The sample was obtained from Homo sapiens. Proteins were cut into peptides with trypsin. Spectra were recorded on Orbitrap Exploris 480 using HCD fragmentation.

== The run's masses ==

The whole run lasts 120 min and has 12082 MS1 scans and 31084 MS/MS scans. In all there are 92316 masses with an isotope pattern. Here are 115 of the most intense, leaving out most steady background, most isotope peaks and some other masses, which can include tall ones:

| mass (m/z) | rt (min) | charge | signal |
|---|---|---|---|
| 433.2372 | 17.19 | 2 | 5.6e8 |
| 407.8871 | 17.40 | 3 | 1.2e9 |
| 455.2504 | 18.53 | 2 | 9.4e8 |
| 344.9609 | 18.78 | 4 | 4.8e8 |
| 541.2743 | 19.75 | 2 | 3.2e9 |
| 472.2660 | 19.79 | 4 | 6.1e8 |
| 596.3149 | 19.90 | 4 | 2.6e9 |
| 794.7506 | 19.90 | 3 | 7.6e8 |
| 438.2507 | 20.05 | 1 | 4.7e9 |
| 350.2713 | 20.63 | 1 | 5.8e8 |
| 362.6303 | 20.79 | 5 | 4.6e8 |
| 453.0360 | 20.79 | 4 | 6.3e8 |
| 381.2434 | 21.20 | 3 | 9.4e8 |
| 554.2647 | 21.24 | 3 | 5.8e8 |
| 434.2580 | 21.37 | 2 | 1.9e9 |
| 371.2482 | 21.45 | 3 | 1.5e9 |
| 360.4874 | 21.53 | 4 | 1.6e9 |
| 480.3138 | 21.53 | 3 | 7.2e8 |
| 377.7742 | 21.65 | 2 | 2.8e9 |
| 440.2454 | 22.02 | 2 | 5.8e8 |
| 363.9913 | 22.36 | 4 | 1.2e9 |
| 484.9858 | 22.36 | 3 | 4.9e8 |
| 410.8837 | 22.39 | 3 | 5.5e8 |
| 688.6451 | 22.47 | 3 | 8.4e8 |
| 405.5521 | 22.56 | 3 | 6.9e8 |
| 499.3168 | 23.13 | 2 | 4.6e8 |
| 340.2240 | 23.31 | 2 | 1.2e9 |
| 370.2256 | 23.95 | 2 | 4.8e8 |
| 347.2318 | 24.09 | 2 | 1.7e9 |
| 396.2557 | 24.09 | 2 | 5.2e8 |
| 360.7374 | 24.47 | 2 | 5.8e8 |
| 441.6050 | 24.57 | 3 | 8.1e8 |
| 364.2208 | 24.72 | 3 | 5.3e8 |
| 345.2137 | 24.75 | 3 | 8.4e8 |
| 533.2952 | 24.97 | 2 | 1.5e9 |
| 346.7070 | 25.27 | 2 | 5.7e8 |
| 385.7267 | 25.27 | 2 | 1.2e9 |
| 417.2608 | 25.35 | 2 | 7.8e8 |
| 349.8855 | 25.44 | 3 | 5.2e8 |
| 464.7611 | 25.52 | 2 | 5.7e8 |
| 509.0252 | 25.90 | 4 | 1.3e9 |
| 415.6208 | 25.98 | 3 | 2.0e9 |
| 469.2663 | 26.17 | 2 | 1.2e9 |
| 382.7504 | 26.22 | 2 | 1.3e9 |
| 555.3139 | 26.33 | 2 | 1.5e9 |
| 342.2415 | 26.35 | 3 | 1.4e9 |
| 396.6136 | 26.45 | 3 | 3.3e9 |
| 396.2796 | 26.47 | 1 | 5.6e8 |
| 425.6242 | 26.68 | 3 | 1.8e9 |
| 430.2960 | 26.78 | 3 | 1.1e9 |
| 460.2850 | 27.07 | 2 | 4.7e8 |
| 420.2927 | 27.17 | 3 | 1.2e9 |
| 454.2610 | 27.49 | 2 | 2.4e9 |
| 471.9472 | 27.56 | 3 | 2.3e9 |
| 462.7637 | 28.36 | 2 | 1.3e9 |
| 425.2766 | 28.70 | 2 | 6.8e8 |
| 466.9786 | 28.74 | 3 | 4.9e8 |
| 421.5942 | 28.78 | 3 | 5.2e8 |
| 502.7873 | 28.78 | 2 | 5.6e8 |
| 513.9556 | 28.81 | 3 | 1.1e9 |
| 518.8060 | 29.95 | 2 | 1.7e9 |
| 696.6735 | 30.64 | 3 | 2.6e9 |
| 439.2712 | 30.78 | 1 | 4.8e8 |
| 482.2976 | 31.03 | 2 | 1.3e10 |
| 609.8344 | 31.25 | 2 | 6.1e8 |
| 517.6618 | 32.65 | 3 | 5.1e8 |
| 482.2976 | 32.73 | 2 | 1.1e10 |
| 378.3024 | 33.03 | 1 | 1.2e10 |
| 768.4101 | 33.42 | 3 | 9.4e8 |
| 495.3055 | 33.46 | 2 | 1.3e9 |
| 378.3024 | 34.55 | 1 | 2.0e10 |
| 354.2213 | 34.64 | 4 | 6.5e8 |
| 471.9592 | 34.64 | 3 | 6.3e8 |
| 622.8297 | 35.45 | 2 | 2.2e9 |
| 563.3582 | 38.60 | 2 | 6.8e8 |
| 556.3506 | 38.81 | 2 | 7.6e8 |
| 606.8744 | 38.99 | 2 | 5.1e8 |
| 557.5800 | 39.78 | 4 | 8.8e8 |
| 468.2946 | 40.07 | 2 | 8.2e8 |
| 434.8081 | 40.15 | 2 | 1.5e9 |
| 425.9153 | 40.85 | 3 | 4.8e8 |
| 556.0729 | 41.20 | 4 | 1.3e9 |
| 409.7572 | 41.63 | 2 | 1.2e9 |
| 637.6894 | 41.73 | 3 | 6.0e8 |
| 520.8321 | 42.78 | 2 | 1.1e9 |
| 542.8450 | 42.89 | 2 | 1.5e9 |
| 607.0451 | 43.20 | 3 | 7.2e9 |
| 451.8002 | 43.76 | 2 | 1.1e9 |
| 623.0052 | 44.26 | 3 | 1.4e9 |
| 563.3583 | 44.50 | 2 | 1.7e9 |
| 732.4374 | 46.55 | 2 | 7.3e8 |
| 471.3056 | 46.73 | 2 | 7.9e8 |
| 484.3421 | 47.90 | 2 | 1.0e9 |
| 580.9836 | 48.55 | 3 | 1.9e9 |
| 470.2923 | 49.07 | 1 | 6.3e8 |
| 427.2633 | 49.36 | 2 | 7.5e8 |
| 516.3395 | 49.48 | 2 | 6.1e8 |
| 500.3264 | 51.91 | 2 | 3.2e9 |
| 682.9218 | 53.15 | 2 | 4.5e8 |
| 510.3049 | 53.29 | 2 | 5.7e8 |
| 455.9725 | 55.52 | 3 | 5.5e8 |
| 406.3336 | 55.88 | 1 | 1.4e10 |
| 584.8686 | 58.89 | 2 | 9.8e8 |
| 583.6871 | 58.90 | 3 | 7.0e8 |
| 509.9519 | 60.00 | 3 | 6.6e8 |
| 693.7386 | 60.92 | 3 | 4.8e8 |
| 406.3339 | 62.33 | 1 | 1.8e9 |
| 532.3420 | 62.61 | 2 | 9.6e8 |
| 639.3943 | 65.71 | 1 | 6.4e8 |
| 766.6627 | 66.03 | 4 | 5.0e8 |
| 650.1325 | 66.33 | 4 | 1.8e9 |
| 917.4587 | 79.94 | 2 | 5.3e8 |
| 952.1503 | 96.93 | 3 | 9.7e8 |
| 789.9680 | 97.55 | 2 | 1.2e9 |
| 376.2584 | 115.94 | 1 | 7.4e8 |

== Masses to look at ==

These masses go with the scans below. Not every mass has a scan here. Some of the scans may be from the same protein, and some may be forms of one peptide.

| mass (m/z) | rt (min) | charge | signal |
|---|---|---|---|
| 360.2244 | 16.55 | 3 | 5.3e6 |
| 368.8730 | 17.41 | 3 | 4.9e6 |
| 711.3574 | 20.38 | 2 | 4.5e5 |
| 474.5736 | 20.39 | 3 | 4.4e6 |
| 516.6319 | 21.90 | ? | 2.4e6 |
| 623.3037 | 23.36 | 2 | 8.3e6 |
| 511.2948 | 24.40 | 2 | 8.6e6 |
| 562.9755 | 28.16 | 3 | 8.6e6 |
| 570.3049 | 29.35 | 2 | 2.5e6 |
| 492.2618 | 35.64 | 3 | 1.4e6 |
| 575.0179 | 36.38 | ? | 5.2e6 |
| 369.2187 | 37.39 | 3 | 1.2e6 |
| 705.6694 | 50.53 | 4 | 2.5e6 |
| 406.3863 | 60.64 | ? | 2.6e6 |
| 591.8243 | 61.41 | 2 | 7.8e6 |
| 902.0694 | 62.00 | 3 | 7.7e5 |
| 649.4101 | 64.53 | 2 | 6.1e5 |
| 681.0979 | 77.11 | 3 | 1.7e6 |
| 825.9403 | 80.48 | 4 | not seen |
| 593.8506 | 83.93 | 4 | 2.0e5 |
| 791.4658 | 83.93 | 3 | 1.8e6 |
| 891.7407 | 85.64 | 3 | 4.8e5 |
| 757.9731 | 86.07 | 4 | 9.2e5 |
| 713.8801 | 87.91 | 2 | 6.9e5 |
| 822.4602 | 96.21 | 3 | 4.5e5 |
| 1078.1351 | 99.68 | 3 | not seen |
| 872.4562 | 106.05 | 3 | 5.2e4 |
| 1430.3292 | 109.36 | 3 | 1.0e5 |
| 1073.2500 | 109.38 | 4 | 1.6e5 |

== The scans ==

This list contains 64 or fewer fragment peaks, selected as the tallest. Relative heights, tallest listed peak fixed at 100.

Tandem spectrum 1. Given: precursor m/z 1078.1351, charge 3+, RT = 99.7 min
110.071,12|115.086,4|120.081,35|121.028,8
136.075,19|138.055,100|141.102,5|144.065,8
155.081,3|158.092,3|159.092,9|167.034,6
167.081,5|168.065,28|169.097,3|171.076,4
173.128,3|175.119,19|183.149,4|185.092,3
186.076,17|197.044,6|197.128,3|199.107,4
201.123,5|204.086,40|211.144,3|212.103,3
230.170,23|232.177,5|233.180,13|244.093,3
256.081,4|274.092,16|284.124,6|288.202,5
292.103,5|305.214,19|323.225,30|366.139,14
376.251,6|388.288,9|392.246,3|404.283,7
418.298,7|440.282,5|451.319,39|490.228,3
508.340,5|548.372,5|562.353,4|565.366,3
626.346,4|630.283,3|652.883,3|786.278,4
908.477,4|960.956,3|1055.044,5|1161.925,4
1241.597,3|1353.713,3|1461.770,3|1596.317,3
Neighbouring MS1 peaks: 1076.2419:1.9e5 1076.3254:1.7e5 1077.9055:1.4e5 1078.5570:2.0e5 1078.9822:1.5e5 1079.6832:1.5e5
Peptide candidates: no confident match

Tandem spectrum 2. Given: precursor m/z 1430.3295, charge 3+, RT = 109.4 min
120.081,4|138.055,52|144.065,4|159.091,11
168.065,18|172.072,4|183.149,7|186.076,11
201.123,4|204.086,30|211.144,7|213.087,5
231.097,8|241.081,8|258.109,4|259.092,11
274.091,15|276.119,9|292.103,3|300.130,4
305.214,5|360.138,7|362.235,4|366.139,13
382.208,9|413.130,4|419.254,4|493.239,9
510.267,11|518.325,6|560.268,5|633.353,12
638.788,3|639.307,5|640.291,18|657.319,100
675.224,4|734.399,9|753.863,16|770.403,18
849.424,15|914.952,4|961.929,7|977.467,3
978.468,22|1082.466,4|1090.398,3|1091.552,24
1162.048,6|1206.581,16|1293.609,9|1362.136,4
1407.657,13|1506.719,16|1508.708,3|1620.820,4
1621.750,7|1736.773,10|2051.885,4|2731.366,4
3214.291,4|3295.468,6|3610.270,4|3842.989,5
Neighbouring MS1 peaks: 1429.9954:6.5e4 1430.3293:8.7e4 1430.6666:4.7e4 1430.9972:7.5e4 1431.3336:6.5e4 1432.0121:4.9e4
Peptide candidates:
1. [+304.2071]-GGVDTDELDSNVDDWEEETIEFFVTEEIIPLGNQE via the M+1 peak [high, 99%]
From: Eukaryotic translation initiation factor 3 subunit B (EIF3B, P55884)
Fragment matches: 120.081 imm. F | 159.091 imm. W | 172.072 int(GN) | 183.149 int(IP-CO) | 201.123 int(VT) | 211.144 int(IP) | 213.087 int(ET-H2O) | 231.097 int(ET) | 258.109 y2-H2O | 259.092 y2-NH3 | 276.119 y2 | 300.130 int(GNQ) | 305.214 intact tag | 360.138 int(EET) | 362.235 b1 | 382.208 int(PLGN) | 419.254 b2 | 510.267 int(PLGNQ) | 518.325 b3 | 560.268 y5 | 633.353 b4 | 639.307 y6-H2O | 640.291 y6-NH3 | 657.319 y6 | 734.399 b5 | 770.403 y7 | 849.424 b6 | 978.468 b7 | 1091.552 b8 | 1206.581 b9 | 1293.609 b10 | 1407.657 b11 | 1506.719 b12 | 1621.750 b13 | 1736.773 b14 | 2051.885 b16

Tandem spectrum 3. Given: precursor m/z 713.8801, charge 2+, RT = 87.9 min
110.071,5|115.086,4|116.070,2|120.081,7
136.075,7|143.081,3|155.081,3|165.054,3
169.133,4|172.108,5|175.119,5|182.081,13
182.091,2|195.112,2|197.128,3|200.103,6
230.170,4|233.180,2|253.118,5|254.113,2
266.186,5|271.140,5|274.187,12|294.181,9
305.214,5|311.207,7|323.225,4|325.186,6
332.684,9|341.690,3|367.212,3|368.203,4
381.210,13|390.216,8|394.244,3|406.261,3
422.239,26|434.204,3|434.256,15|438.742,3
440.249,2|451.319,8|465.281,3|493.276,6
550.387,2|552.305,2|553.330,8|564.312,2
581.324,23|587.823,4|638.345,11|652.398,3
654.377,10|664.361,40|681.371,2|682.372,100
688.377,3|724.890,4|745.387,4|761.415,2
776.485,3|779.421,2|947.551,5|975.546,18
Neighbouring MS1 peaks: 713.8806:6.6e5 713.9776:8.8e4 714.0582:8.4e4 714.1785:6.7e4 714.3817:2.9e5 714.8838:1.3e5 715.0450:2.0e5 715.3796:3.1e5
Peptide candidates: unassigned

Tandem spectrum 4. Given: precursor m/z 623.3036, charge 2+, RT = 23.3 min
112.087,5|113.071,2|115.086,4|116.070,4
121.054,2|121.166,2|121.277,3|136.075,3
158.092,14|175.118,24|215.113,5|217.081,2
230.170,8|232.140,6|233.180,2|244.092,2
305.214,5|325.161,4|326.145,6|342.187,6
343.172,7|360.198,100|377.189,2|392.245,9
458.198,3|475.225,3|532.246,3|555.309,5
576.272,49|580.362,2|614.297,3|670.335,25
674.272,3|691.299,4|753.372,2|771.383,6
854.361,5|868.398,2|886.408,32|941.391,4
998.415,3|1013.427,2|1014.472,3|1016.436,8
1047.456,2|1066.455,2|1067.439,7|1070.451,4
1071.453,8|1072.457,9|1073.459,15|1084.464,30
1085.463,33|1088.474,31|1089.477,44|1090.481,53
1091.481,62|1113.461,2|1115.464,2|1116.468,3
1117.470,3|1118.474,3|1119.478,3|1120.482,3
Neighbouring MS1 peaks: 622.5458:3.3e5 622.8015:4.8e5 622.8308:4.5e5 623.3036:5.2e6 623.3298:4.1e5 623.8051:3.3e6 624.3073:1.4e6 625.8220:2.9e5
Peptide candidates:
1. [+304.2071]-SYDTDQGR [high, 99%]
From: Ketosamine-3-kinase (FN3KRP, Q9HA64)
Fragment matches: 112.087 imm. R-NH3 | 136.075 imm. Y | 158.092 y1-NH3 | 175.118 y1 | 215.113 y2-NH3 | 217.081 int(DT) | 232.140 y2 | 244.092 int(DQ) | 305.214 intact tag | 342.187 y3-H2O | 343.172 y3-NH3 | 360.198 y3 | 392.245 b1 | 458.198 y4-NH3 | 475.225 y4 | 555.309 b2 | 576.272 y5 | 614.297 precursor-H2O^2 | 670.335 b3 | 674.272 y6-NH3 | 691.299 y6 | 753.372 b4-H2O | 771.383 b4 | 854.361 y7 | 868.398 b5-H2O | 886.408 b5 | 1014.472 b6

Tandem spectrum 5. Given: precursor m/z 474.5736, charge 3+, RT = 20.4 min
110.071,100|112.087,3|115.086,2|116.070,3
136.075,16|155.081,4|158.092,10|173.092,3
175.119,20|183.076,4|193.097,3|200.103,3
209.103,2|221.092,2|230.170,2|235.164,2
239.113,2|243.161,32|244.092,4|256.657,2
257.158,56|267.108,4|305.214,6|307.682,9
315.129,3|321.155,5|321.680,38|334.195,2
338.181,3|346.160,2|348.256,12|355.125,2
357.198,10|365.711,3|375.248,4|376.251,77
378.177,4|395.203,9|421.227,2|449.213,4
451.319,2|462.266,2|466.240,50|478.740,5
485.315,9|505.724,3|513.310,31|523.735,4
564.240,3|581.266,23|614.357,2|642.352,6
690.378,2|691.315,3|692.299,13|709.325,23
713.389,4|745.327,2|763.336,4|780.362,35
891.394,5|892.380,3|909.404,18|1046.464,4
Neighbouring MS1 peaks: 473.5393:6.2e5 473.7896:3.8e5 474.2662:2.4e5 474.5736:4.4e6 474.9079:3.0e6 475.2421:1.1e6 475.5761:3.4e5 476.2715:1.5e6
Peptide candidates:
1. [+304.2071]-AHEAQDAGYR [high, 99%]
From: Protein phosphatase 3 catalytic subunit alpha (PPP3CA, Q08209) (or a close relative)
Fragment matches: 110.071 imm. H | 112.087 imm. R-NH3 | 136.075 imm. Y | 158.092 y1-NH3 | 175.119 y1 | 193.097 int(GY-CO) | 200.103 int(AQ) | 221.092 int(GY) | 239.113 int(HE-CO) | 244.092 int(QD) | 257.158 b2^2 | 267.108 int(HE) | 305.214 intact tag | 315.129 int(AQD) | 321.155 y2-NH3 | 321.680 b3^2 | 338.181 y2 | 346.160 y6-H2O^2 | 348.256 a1 | 357.198 b4^2 | 376.251 b1 | 378.177 y3-NH3 | 395.203 y3 | 421.227 b5^2 | 449.213 y4-NH3 | 466.240 y4 | 478.740 b6^2 | 485.315 a2 | 513.310 b2 | 523.735 y9^2 | 564.240 y5-NH3 | 581.266 y5 | 614.357 a3 | 642.352 b3 | 691.315 y6-H2O | 692.299 y6-NH3 | 709.325 y6 | 713.389 b4 | 763.336 y7-NH3 | 780.362 y7 | 891.394 y8-H2O | 892.380 y8-NH3 | 909.404 y8 | 1046.464 y9

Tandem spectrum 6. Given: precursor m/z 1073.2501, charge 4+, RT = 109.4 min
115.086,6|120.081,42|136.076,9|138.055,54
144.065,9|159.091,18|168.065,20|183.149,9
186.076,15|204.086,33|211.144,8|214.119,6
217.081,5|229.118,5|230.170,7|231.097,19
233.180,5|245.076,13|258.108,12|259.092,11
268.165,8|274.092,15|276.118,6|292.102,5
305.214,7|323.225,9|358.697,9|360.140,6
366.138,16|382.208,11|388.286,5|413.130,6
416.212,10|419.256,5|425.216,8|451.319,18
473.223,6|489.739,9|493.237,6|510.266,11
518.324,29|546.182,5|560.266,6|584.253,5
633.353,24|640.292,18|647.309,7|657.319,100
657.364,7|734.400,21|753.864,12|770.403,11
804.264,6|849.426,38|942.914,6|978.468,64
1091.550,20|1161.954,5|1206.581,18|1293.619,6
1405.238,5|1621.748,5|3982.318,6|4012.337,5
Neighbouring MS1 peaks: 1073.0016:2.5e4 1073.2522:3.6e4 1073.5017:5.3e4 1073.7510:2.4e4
Peptide candidates:
1. [+304.2071]-GGVDTDELDSNVDDWEEETIEFFVTEEIIPLGNQE via the M+2 peak [fairly high, 90%]
From: Eukaryotic translation initiation factor 3 subunit B (EIF3B, P55884)
Fragment matches: 120.081 imm. F | 159.091 imm. W | 183.149 int(IP-CO) | 211.144 int(IP) | 214.119 int(NV) | 217.081 int(DT) | 229.118 int(LD) | 231.097 int(ET) | 245.076 int(DE) | 258.108 y2-H2O | 259.092 y2-NH3 | 268.165 int(PLG) | 276.118 y2 | 305.214 intact tag | 360.140 int(EET) | 382.208 int(PLGN) | 419.256 b2 | 473.223 int(EETI) | 510.266 int(PLGNQ) | 518.324 b3 | 546.182 int(DDWE) | 560.266 y5 | 633.353 b4 | 640.292 y6-NH3 | 657.319 y6 | 734.400 b5 | 770.403 y7 | 849.426 b6 | 978.468 b7 | 1091.550 b8 | 1206.581 b9 | 1293.619 b10 | 1621.748 b13

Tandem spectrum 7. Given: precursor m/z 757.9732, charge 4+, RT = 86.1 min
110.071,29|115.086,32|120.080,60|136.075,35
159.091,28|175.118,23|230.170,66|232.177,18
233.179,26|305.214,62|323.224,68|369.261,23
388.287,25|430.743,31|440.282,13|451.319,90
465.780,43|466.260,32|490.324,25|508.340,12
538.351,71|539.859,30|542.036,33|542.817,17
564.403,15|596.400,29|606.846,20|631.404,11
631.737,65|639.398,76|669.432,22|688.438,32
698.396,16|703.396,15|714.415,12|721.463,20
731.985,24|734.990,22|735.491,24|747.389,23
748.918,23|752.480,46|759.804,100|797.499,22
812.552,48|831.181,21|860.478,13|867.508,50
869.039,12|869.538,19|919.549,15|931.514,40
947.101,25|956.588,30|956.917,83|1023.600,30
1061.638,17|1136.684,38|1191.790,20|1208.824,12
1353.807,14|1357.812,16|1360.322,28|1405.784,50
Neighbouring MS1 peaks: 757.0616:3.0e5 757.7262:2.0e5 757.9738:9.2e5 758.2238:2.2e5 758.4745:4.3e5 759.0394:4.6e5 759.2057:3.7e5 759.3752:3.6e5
Peptide candidates:
1. [+304.2071]-K[+304.2071]IEVIK[+304.2071]PGDLGVDLTSK[+304.2071] [high, 99%]
From: Electron transfer flavoprotein subunit beta (ETFB, P38117)
Fragment matches: 305.214 intact tag | 369.261 b1^2 | 451.319 y1 | 490.324 b3^2 | 538.351 y2 | 539.859 b4^2 | 542.036 b6^3 | 596.400 b5^2 | 631.737 b9^3 | 639.398 y3 | 669.432 b10^3 | 688.438 b11^3 | 703.396 y11^2 | 721.463 b12^3 | 752.480 y4 | 759.804 b13^3 | 797.499 b14^3 | 812.552 b6^2 | 831.181 b15^3 | 867.508 y5 | 919.549 y12^2 | 947.101 b9^2 | 1023.600 y7 | 1136.684 y8 | 1191.790 b5 | 1405.784 y11

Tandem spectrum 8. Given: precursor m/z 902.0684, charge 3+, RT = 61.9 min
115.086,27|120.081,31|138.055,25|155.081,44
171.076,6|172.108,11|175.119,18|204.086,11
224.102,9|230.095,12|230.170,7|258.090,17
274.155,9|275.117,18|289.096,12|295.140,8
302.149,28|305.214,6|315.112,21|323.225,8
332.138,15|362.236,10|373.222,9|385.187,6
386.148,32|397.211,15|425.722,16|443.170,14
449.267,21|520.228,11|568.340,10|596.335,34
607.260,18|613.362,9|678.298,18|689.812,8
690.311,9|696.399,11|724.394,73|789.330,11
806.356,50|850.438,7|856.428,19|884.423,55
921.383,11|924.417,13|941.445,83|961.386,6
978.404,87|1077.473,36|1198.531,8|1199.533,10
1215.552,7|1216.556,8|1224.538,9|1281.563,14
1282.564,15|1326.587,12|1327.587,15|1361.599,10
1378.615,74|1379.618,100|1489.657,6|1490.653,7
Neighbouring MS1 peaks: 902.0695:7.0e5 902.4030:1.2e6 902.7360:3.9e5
Peptide candidates:
1. [+304.2071]-GSFQC[+57.0215]GPC[+57.0215]QPGFVGDQASGC[+57.0215]QR [high, 99%]
From: Cartilage oligomeric matrix protein (COMP, P49747)
Fragment matches: 120.081 imm. F | 155.081 int(GP) | 175.119 y1 | 230.095 int(PC[+57.0215]-CO) | 258.090 int(PC[+57.0215]) | 289.096 int(QC[+57.0215]) | 302.149 int(PGF) | 305.214 intact tag | 315.112 int(C[+57.0215]GP) | 362.236 b1 | 386.148 int(PC[+57.0215]Q) | 443.170 int(QC[+57.0215]GP) | 449.267 b2 | 520.228 y4 | 568.340 a3 | 596.335 b3 | 607.260 y5 | 678.298 y6 | 689.812 y13^2 | 690.311 y13^2+i | 696.399 a4 | 724.394 b4 | 789.330 y7-NH3 | 806.356 y7 | 856.428 a5 | 884.423 b5 | 921.383 y8 | 924.417 b6-NH3 | 941.445 b6 | 961.386 y9-NH3 | 978.404 y9 | 1077.473 y10 | 1198.531 b8 | 1199.533 b8+i | 1224.538 y11 | 1281.563 y12 | 1282.564 y12+i | 1326.587 b9 | 1327.587 b9+i | 1361.599 y13-NH3 | 1378.615 y13 | 1379.618 y13+i | 1489.657 y14-NH3 | 1490.653 y14-NH3+i

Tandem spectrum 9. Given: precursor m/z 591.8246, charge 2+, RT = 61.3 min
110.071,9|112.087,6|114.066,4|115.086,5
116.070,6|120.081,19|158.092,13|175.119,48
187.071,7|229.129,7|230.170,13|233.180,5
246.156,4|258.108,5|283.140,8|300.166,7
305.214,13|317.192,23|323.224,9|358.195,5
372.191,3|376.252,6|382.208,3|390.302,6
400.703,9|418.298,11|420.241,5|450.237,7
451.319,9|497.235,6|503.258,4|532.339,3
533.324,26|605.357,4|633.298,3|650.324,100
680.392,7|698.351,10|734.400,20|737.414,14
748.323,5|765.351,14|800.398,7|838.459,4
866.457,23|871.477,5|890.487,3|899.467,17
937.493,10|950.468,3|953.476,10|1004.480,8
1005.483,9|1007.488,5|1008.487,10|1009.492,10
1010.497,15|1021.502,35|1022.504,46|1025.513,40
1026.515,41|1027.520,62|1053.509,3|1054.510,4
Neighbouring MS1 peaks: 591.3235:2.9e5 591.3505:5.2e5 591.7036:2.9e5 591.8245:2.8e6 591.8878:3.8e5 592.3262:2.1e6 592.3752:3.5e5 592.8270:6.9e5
Peptide candidates:
1. [+304.2071]-IDFGEAAR [high, 99%]
From: Guanine nucleotide-binding protein G(i) subunit alpha-3 (GNAI3, P08754)
Fragment matches: 112.087 imm. R-NH3 | 120.081 imm. F | 158.092 y1-NH3 | 175.119 y1 | 187.071 int(GE) | 229.129 y2-NH3 | 246.156 y2 | 258.108 int(GEA) | 300.166 y3-NH3 | 305.214 intact tag | 317.192 y3 | 390.302 a1 | 418.298 b1 | 503.258 y5 | 533.324 b2 | 633.298 y6-NH3 | 650.324 y6 | 680.392 b3 | 737.414 b4 | 748.323 y7-NH3 | 765.351 y7 | 838.459 a5 | 866.457 b5 | 937.493 b6

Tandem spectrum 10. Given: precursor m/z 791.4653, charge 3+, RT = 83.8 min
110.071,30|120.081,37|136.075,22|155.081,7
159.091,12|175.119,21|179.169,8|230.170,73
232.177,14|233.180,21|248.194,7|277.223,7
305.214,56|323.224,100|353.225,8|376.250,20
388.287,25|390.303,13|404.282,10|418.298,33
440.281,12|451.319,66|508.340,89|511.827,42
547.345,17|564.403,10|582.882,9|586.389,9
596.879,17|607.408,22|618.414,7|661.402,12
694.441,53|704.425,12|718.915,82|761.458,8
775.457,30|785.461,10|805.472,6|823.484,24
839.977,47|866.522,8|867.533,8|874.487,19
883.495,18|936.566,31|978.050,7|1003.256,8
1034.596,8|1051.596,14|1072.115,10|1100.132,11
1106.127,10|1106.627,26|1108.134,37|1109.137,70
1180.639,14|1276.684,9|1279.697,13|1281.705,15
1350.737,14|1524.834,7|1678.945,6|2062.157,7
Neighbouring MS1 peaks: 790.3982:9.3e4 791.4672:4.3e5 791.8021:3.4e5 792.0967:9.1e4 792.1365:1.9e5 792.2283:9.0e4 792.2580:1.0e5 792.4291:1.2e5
Peptide candidates:
1. [+304.2071]-LGK[+304.2071]DAVEDLESVGK[+304.2071] [high, 99%]
From: Dermcidin (DCD, P81605), a common contaminant
Fragment matches: 305.214 intact tag | 390.303 a1 | 418.298 b1 | 451.319 y1 | 508.340 y2 | 511.827 b4^2 | 547.345 b5^2 | 596.879 b6^2 | 607.408 y3 | 661.402 b7^2 | 694.441 y4 | 718.915 b8^2 | 775.457 b9^2 | 785.461 precursor-H2O^3 | 805.472 y5-H2O | 823.484 y5 | 839.977 b10^2 | 874.487 b11-H2O^2 | 883.495 b11^2 | 936.566 y6 | 978.050 y13^2 | 1051.596 y7 | 1180.639 y8 | 1279.697 y9 | 1350.737 y10 | 1678.945 b10

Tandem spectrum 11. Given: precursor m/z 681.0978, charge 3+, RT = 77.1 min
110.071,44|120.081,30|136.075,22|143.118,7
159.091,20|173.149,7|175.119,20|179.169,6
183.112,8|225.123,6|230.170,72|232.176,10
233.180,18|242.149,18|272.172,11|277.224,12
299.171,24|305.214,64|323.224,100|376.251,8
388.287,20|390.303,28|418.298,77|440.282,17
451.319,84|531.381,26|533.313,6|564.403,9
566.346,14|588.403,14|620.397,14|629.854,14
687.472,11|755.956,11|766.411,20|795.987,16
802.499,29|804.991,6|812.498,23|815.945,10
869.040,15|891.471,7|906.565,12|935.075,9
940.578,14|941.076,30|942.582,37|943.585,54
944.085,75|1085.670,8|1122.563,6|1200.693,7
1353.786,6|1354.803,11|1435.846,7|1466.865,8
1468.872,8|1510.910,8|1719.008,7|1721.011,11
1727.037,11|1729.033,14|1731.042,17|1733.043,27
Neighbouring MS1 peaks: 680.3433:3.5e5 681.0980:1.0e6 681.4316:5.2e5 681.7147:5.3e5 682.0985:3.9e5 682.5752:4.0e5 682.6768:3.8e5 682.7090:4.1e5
Peptide candidates: no peptide assigned

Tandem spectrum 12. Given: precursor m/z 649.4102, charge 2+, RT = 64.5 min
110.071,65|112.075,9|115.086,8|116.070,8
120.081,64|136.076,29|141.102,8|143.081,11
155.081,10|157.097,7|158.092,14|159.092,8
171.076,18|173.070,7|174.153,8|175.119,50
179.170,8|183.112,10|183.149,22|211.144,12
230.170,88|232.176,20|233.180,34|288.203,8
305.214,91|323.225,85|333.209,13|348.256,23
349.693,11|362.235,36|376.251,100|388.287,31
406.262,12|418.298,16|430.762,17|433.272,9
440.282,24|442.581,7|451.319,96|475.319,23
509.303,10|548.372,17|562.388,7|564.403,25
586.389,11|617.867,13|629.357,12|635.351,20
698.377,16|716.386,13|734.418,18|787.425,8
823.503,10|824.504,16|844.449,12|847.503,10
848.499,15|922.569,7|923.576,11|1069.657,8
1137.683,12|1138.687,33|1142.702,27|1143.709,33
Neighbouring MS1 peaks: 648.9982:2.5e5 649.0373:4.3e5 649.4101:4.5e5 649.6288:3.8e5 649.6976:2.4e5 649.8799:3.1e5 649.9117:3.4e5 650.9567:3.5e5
Peptide candidates:
1. [+304.2071]-AGLGMLK[+304.2071] [fairly high, 85%]
2. none of these [very low, 15%]
From: Dynein axonemal heavy chain 10 (DNAH10, Q8IVF4)
Fragment matches: 305.214 intact tag | 348.256 a1 | 376.251 b1 | 433.272 b2 | 451.319 y1 | 564.403 y2 | 734.418 b5 | 847.503 b6 | 922.569 y6

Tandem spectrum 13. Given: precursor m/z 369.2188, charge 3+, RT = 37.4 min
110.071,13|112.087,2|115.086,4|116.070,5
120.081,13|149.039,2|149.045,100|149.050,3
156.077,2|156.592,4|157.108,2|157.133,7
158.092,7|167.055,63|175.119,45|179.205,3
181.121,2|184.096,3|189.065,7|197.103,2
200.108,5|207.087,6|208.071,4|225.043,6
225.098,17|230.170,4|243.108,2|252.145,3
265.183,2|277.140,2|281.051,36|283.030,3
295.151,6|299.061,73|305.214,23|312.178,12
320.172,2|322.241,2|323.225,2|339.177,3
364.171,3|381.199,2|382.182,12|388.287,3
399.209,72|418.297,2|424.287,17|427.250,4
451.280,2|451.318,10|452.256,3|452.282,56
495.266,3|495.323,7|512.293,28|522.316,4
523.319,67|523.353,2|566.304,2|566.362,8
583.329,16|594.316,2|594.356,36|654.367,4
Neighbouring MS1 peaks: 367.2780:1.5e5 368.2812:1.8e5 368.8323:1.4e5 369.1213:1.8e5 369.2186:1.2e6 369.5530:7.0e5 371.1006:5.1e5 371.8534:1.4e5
Peptide candidates:
1. [+304.2071]-FAAISHR [high, 99%]
From: Dystrophin (DMD, P11532)
Fragment matches: 110.071 imm. H | 112.087 imm. R-NH3 | 120.081 imm. F | 156.592 y2^2 | 157.108 y1-H2O | 158.092 y1-NH3 | 175.119 y1 | 197.103 int(SH-CO) | 200.108 y3^2 | 207.087 int(SH-H2O) | 225.098 int(SH) | 295.151 y2-NH3 | 305.214 intact tag | 312.178 y2 | 381.199 y3-H2O | 382.182 y3-NH3 | 399.209 y3 | 424.287 a1 | 452.282 b1 | 495.266 y4-NH3 | 495.323 a2 | 512.293 y4 | 523.319 b2 | 566.304 y5-NH3 | 566.362 a3 | 583.329 y5 | 594.356 b3 | 654.367 y6

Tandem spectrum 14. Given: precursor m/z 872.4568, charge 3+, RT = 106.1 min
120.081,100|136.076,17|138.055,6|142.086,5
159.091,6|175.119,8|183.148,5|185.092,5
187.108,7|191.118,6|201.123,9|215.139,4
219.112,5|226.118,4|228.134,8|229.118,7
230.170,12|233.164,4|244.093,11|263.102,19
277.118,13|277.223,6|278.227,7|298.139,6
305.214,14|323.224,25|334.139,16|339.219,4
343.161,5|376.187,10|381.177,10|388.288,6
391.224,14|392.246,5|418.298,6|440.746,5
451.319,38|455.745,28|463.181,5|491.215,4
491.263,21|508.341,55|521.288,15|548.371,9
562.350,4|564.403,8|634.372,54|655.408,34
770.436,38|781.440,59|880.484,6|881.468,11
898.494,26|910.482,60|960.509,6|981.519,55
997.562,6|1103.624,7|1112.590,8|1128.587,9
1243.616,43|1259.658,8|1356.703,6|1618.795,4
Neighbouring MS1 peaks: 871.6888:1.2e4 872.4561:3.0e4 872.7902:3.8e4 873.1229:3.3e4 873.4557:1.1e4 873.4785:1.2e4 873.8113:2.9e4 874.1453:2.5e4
Peptide candidates:
1. [+304.2071]-SELFEAFDLFDVQDFGK[+304.2071] [high, 99%]
From: Proto-oncogene vav (VAV1, P15498)
Fragment matches: 120.081 imm. F | 191.118 int(AF-CO) | 201.123 int(DL-CO) | 219.112 int(AF) | 228.134 int(VQ) | 229.118 int(DL) | 244.093 int(QD) | 263.102 int(FD) | 277.118 int(FE) | 305.214 intact tag | 334.139 int(AFD) | 343.161 int(DVQ) | 376.187 int(FDL) | 392.246 b1 | 440.746 y5-H2O^2 | 451.319 y1 | 463.181 int(EAFD) | 491.215 int(DLFD) | 508.341 y2 | 521.288 b2 | 634.372 b3 | 655.408 y3 | 770.436 y4 | 781.440 b4 | 880.484 y5-H2O | 881.468 y5-NH3 | 898.494 y5 | 910.482 b5 | 981.519 b6 | 997.562 y6 | 1112.590 y7 | 1128.587 b7 | 1243.616 b8 | 1259.658 y8 | 1356.703 b9 | 1618.795 b11

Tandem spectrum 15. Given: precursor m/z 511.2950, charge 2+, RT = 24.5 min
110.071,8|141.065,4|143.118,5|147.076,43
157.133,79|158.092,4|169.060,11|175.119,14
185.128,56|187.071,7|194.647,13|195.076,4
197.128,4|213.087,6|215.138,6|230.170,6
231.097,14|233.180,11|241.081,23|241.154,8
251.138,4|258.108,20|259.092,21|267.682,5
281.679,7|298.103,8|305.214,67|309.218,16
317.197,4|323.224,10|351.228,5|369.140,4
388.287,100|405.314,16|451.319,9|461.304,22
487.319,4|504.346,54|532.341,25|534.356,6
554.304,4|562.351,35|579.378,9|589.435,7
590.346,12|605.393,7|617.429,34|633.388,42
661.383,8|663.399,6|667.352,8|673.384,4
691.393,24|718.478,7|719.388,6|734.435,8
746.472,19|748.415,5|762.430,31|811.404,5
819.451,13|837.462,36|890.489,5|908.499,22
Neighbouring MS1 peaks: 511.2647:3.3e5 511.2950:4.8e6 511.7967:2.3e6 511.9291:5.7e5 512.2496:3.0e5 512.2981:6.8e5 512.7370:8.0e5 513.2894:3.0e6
Peptide candidates:
1. IAK[+304.2071]EEGA [fairly high, 95%]
From: Large ribosomal subunit protein uL3 (RPL3, P39023)
Fragment matches: 147.076 y2 | 157.133 a2 | 185.128 b2 | 258.108 y3-H2O | 305.214 intact tag | 589.435 a3 | 617.429 b3 | 633.388 int(AK[+304.2071]E) | 673.384 int(K[+304.2071]EE-H2O) | 691.393 int(K[+304.2071]EE) | 718.478 a4 | 746.472 b4 | 748.415 int(K[+304.2071]EEG) | 762.430 int(AK[+304.2071]EE) | 819.451 y5-H2O | 837.462 y5 | 890.489 y6-H2O | 908.499 y6

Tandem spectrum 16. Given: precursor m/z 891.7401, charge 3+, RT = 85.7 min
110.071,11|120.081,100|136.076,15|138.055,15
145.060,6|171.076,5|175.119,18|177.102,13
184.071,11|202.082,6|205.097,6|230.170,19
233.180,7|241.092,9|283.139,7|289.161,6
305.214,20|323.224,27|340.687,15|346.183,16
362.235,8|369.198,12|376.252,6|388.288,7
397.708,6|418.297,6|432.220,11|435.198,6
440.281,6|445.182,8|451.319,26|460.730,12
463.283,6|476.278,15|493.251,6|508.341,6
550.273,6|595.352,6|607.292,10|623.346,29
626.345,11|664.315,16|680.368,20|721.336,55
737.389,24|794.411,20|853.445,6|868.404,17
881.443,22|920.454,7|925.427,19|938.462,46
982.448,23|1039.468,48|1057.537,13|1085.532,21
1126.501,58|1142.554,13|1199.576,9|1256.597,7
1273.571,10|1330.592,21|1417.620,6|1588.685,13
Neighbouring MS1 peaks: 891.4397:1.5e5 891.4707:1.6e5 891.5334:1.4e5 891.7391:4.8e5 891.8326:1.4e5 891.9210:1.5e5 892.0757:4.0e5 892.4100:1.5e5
Peptide candidates: no confident match

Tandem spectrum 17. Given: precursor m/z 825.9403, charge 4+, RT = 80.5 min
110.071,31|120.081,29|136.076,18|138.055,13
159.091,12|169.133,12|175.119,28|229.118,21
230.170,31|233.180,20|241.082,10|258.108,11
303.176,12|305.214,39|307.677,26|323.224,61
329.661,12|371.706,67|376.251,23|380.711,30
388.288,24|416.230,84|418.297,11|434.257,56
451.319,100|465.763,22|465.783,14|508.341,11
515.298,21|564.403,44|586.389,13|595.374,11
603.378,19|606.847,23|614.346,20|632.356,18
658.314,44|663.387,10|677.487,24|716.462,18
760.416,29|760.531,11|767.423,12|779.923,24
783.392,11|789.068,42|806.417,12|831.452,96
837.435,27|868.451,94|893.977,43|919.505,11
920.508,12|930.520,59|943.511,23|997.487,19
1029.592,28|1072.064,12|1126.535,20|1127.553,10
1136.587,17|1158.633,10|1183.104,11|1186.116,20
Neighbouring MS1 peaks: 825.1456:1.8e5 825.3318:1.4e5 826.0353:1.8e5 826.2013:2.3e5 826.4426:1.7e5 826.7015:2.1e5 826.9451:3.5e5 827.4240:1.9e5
Peptide candidates:
1. [+304.2071]-EPTQAVVEEQVLDK[+304.2071]EEPLPEEQR [high, 99%]
From: Band 4.1-like protein 2 (EPB41L2, O43491)
Fragment matches: 175.119 y1 | 229.118 int(VE) | 258.108 int(EQ) | 303.176 y2 | 305.214 intact tag | 329.661 y5^2 | 434.257 b1 | 614.346 b3-H2O | 632.356 b3 | 658.314 y5 | 760.416 b4 | 779.923 y10^2 | 806.417 int(DK[+304.2071]EE) | 831.452 b5 | 837.435 y11^2 | 868.451 y7 | 893.977 y12^2 | 930.520 b6 | 943.511 y13^2 | 997.487 y8 | 1029.592 b7 | 1072.064 y15^2 | 1126.535 y9 | 1136.587 y16^2 | 1158.633 b8 | 1186.116 y17^2

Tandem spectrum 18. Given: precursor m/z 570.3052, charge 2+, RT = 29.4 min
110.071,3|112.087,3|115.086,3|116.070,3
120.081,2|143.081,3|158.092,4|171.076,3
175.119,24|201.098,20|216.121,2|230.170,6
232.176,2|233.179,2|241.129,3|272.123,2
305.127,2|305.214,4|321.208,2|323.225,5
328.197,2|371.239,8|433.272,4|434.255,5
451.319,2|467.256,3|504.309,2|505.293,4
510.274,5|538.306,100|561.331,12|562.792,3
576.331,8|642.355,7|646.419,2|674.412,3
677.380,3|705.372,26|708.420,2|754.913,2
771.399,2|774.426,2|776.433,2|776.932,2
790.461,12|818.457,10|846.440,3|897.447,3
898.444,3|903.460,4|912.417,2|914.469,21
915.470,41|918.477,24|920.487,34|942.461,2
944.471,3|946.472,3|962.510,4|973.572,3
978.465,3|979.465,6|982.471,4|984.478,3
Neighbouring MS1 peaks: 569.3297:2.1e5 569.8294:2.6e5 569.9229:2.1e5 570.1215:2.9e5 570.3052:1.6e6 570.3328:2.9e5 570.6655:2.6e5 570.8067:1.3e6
Peptide candidates:
1. [+304.2071]-EAAEIM[+15.9949]R [high, 98%]
From: MAP kinase-activated protein kinase 3 (MAPKAPK3, Q16644)
Fragment matches: 112.087 imm. R-NH3 | 158.092 y1-NH3 | 175.119 y1 | 305.127 y2-NH3 | 305.214 intact tag | 371.239 y3-CH4SO | 434.255 b1 | 505.293 b2 | 538.306 precursor-CH4SO^2 | 576.331 b3 | 642.355 y6-CH4SO | 677.380 a4 | 705.372 b4 | 790.461 a5 | 818.457 b5

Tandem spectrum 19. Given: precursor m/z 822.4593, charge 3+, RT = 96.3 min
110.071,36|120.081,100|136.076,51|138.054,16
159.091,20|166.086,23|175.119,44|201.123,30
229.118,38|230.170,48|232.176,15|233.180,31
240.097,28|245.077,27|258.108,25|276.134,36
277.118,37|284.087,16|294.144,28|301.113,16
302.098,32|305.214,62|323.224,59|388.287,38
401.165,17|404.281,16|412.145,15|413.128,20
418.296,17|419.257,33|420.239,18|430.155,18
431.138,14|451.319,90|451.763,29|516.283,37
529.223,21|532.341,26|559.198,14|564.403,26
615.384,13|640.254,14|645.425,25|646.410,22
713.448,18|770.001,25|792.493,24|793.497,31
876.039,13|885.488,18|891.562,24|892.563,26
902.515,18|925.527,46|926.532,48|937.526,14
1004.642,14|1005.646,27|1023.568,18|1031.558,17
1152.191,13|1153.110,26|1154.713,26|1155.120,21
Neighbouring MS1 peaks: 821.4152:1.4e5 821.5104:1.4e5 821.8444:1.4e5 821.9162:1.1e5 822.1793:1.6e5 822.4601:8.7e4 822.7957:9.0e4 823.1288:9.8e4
Peptide candidates:
1. [+304.2071]-DLLFGSIVAVDEPTRPIYR [fairly high, 90%]
From: Chondroitin sulfate proteoglycan 4 (CSPG4, Q6UVK1)
Fragment matches: 120.081 imm. F | 136.076 imm. Y | 175.119 y1 | 305.214 intact tag | 420.239 b1 | 451.763 y7^2 | 516.283 y8^2 | 646.410 b3 | 885.488 y7-NH3 | 902.515 y7 | 937.526 b6 | 1023.568 y18^2 | 1031.558 y8

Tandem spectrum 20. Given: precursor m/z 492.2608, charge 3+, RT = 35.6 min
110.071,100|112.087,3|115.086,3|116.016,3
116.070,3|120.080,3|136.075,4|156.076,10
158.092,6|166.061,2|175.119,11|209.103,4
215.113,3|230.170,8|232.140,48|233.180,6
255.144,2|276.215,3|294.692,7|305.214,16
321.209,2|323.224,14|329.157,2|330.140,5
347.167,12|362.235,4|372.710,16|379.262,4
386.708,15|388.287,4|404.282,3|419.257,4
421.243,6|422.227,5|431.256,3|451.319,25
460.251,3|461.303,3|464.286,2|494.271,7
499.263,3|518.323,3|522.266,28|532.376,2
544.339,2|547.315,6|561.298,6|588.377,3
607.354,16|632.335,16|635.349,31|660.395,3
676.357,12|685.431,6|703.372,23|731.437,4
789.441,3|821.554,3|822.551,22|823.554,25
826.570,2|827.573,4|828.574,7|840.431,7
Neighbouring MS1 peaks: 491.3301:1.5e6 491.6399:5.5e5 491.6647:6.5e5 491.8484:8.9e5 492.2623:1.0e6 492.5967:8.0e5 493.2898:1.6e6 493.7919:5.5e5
Peptide candidates:
1. [+304.2071]-GC[+57.0215]LHAATLN[+0.9840]GR [high, 99%]
From: Chondroitin sulfate proteoglycan 4 (CSPG4, Q6UVK1)
Fragment matches: 110.071 imm. H | 112.087 imm. R-NH3 | 158.092 y1-NH3 | 175.119 y1 | 209.103 int(HA) | 215.113 y2-NH3 | 232.140 y2 | 305.214 intact tag | 329.157 y3-H2O | 330.140 y3-NH3 | 347.167 y3 | 362.235 b1 | 386.708 b4^2 | 422.227 b5^2 | 460.251 y4 | 494.271 a2 | 499.263 b7-H2O^2 | 522.266 b2 | 561.298 y5 | 607.354 a3 | 632.335 y6 | 635.349 b3 | 703.372 y7 | 840.431 y8

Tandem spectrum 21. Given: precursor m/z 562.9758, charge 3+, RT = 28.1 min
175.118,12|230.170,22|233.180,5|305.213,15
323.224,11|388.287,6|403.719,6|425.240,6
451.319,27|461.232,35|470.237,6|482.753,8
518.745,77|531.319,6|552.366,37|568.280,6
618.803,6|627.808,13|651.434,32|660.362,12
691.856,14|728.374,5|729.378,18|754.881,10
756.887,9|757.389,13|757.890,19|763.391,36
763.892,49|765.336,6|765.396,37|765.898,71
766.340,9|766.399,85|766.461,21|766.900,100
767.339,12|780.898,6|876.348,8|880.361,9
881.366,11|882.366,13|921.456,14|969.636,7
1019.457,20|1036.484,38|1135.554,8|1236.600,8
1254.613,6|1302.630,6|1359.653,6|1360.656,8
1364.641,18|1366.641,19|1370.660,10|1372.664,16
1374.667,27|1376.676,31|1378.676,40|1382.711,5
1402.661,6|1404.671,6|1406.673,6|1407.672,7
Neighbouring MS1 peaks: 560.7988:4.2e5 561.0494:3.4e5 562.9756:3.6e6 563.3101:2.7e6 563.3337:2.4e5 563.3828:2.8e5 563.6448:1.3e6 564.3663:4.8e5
Peptide candidates:
1. [+304.2071]-SREEDDVTK[+304.2071] [high, 99%]
From: Wolframin (WFS1, O76024)
Fragment matches: 305.213 intact tag | 403.719 b4^2 | 451.319 y1 | 461.232 b5^2 | 518.745 b6^2 | 531.319 b2-NH3 | 552.366 y2 | 568.280 b7^2 | 618.803 b8^2 | 651.434 y3 | 660.362 b3-NH3 | 766.461 y4 | 921.456 b5 | 1019.457 b6-NH3 | 1036.484 b6 | 1135.554 b7 | 1236.600 b8

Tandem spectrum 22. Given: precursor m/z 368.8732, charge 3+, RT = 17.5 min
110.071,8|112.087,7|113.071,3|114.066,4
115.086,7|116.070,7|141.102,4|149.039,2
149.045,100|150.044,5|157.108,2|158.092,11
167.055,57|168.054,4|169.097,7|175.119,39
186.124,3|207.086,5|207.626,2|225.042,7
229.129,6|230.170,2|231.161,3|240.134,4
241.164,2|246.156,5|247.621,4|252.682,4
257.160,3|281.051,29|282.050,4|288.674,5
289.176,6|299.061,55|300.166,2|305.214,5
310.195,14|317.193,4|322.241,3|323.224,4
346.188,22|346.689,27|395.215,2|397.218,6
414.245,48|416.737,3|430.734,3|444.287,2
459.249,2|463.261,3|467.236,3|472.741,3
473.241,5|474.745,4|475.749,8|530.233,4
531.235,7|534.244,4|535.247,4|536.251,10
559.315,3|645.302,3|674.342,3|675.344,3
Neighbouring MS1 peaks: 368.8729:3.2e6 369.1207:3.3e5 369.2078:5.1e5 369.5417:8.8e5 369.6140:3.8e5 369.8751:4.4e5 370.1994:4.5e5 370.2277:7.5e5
Peptide candidates:
1. [+304.2071]-RDDPAAR [high, 99%]
From: KH domain-containing, RNA-binding, signal transduction-associated protein 1 (KHDRBS1, Q07666)
Fragment matches: 112.087 imm. R-NH3 | 157.108 y1-H2O | 158.092 y1-NH3 | 175.119 y1 | 207.626 y4^2 | 229.129 y2-NH3 | 231.161 b1^2 | 240.134 int(PAA) | 246.156 y2 | 288.674 b2^2 | 300.166 y3-NH3 | 305.214 intact tag | 317.193 y3 | 346.188 b3^2 | 397.218 y4-NH3 | 414.245 y4 | 559.315 b2-NH3 | 674.342 b3-NH3

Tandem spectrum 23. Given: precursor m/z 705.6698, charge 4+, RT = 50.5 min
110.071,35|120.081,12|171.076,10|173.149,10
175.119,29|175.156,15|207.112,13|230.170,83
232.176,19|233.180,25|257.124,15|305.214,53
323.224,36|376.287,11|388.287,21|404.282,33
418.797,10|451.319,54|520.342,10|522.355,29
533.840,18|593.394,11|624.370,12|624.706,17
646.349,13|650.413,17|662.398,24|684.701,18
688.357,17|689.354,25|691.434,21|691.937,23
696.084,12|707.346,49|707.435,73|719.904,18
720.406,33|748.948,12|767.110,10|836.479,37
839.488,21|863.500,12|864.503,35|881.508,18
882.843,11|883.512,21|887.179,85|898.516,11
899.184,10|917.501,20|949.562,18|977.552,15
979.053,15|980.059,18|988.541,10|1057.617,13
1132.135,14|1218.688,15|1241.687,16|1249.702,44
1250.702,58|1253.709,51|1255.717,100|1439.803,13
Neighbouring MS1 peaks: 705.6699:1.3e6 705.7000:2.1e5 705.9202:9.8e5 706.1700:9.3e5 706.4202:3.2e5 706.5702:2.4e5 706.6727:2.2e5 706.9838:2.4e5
Peptide candidates:
1. [+304.2071]-VK[+304.2071]ETQEDK[+304.2071]LEGGAAK[+304.2071] [high, 99%]
From: Band 4.1-like protein 2 (EPB41L2, O43491)
Fragment matches: 257.124 int(GGAA) | 305.214 intact tag | 376.287 a1 | 404.282 b1 | 418.797 b2^2 | 451.319 y1 | 522.355 y2 | 533.840 b4^2 | 593.394 y3 | 624.370 b8^3 | 624.706 b8^3+i | 650.413 y4 | 691.434 y8^2 | 691.937 y8^2+i | 707.435 y5 | 719.904 b7^2 | 748.948 y9^2 | 836.479 y6 | 949.562 y7

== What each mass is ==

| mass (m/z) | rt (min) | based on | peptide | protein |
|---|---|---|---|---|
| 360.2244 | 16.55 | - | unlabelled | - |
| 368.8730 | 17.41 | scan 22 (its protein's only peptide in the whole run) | [+304.2071]-RDDPAAR | KHDRBS1 (rests on one peptide) |
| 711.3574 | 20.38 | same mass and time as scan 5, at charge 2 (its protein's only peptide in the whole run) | [+304.2071]-AHEAQDAGYR | PPP3CA (or a close relative) (rests on one peptide) |
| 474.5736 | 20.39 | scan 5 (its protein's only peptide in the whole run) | [+304.2071]-AHEAQDAGYR | PPP3CA (or a close relative) (rests on one peptide) |
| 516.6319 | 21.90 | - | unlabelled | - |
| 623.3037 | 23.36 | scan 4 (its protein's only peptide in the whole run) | [+304.2071]-SYDTDQGR | FN3KRP (rests on one peptide) |
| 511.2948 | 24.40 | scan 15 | IAK[+304.2071]EEGA | RPL3 |
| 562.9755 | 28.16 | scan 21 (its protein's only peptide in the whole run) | [+304.2071]-SREEDDVTK[+304.2071] | WFS1 (rests on one peptide) |
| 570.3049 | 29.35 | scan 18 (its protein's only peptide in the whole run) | [+304.2071]-EAAEIM[+15.9949]R | MAPKAPK3 (rests on one peptide) |
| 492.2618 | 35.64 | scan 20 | [+304.2071]-GC[+57.0215]LHAATLN[+0.9840]GR | CSPG4 |
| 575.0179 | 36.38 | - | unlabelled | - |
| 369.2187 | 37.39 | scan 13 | [+304.2071]-FAAISHR | DMD |
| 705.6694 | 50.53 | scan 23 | [+304.2071]-VK[+304.2071]ETQEDK[+304.2071]LEGGAAK[+304.2071] | EPB41L2 |
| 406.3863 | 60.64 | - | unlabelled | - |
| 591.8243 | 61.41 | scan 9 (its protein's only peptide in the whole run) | [+304.2071]-IDFGEAAR | GNAI3 (rests on one peptide) |
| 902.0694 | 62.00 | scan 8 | [+304.2071]-GSFQC[+57.0215]GPC[+57.0215]QPGFVGDQASGC[+57.0215]QR | COMP |
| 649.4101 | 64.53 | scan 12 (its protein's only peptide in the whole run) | [+304.2071]-AGLGMLK[+304.2071] | DNAH10 (rests on one peptide) |
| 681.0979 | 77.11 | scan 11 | unlabelled | - |
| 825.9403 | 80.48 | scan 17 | [+304.2071]-EPTQAVVEEQVLDK[+304.2071]EEPLPEEQR | EPB41L2 |
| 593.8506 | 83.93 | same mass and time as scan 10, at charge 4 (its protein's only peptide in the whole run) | [+304.2071]-LGK[+304.2071]DAVEDLESVGK[+304.2071] | DCD, a contaminant (rests on one peptide) |
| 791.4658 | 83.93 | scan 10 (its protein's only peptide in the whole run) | [+304.2071]-LGK[+304.2071]DAVEDLESVGK[+304.2071] | DCD, a contaminant (rests on one peptide) |
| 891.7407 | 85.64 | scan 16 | unlabelled | - |
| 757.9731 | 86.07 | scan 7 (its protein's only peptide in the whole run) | [+304.2071]-K[+304.2071]IEVIK[+304.2071]PGDLGVDLTSK[+304.2071] | ETFB (rests on one peptide) |
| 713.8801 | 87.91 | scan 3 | unlabelled | - |
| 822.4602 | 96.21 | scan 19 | [+304.2071]-DLLFGSIVAVDEPTRPIYR | CSPG4 |
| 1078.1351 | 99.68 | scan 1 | unlabelled | - |
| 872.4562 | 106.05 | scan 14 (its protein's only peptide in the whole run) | [+304.2071]-SELFEAFDLFDVQDFGK[+304.2071] | VAV1 (rests on one peptide) |
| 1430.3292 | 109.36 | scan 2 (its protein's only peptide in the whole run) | [+304.2071]-GGVDTDELDSNVDDWEEETIEFFVTEEIIPLGNQE via the M+1 peak | EIF3B (rests on one peptide) |
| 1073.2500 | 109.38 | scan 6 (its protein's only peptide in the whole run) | [+304.2071]-GGVDTDELDSNVDDWEEETIEFFVTEEIIPLGNQE via the M+2 peak | EIF3B (rests on one peptide) |

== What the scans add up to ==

- Scans 17 and 23: 2 peptides of Band 4.1-like protein 2 (EPB41L2, O43491). These scans cover residues 101-123 and 177-191 of its 1005 residues.
- Scans 19 and 20: 2 peptides of Chondroitin sulfate proteoglycan 4 (CSPG4, Q6UVK1). These scans cover residues 168-178 and 1062-1080 of its 2322 residues.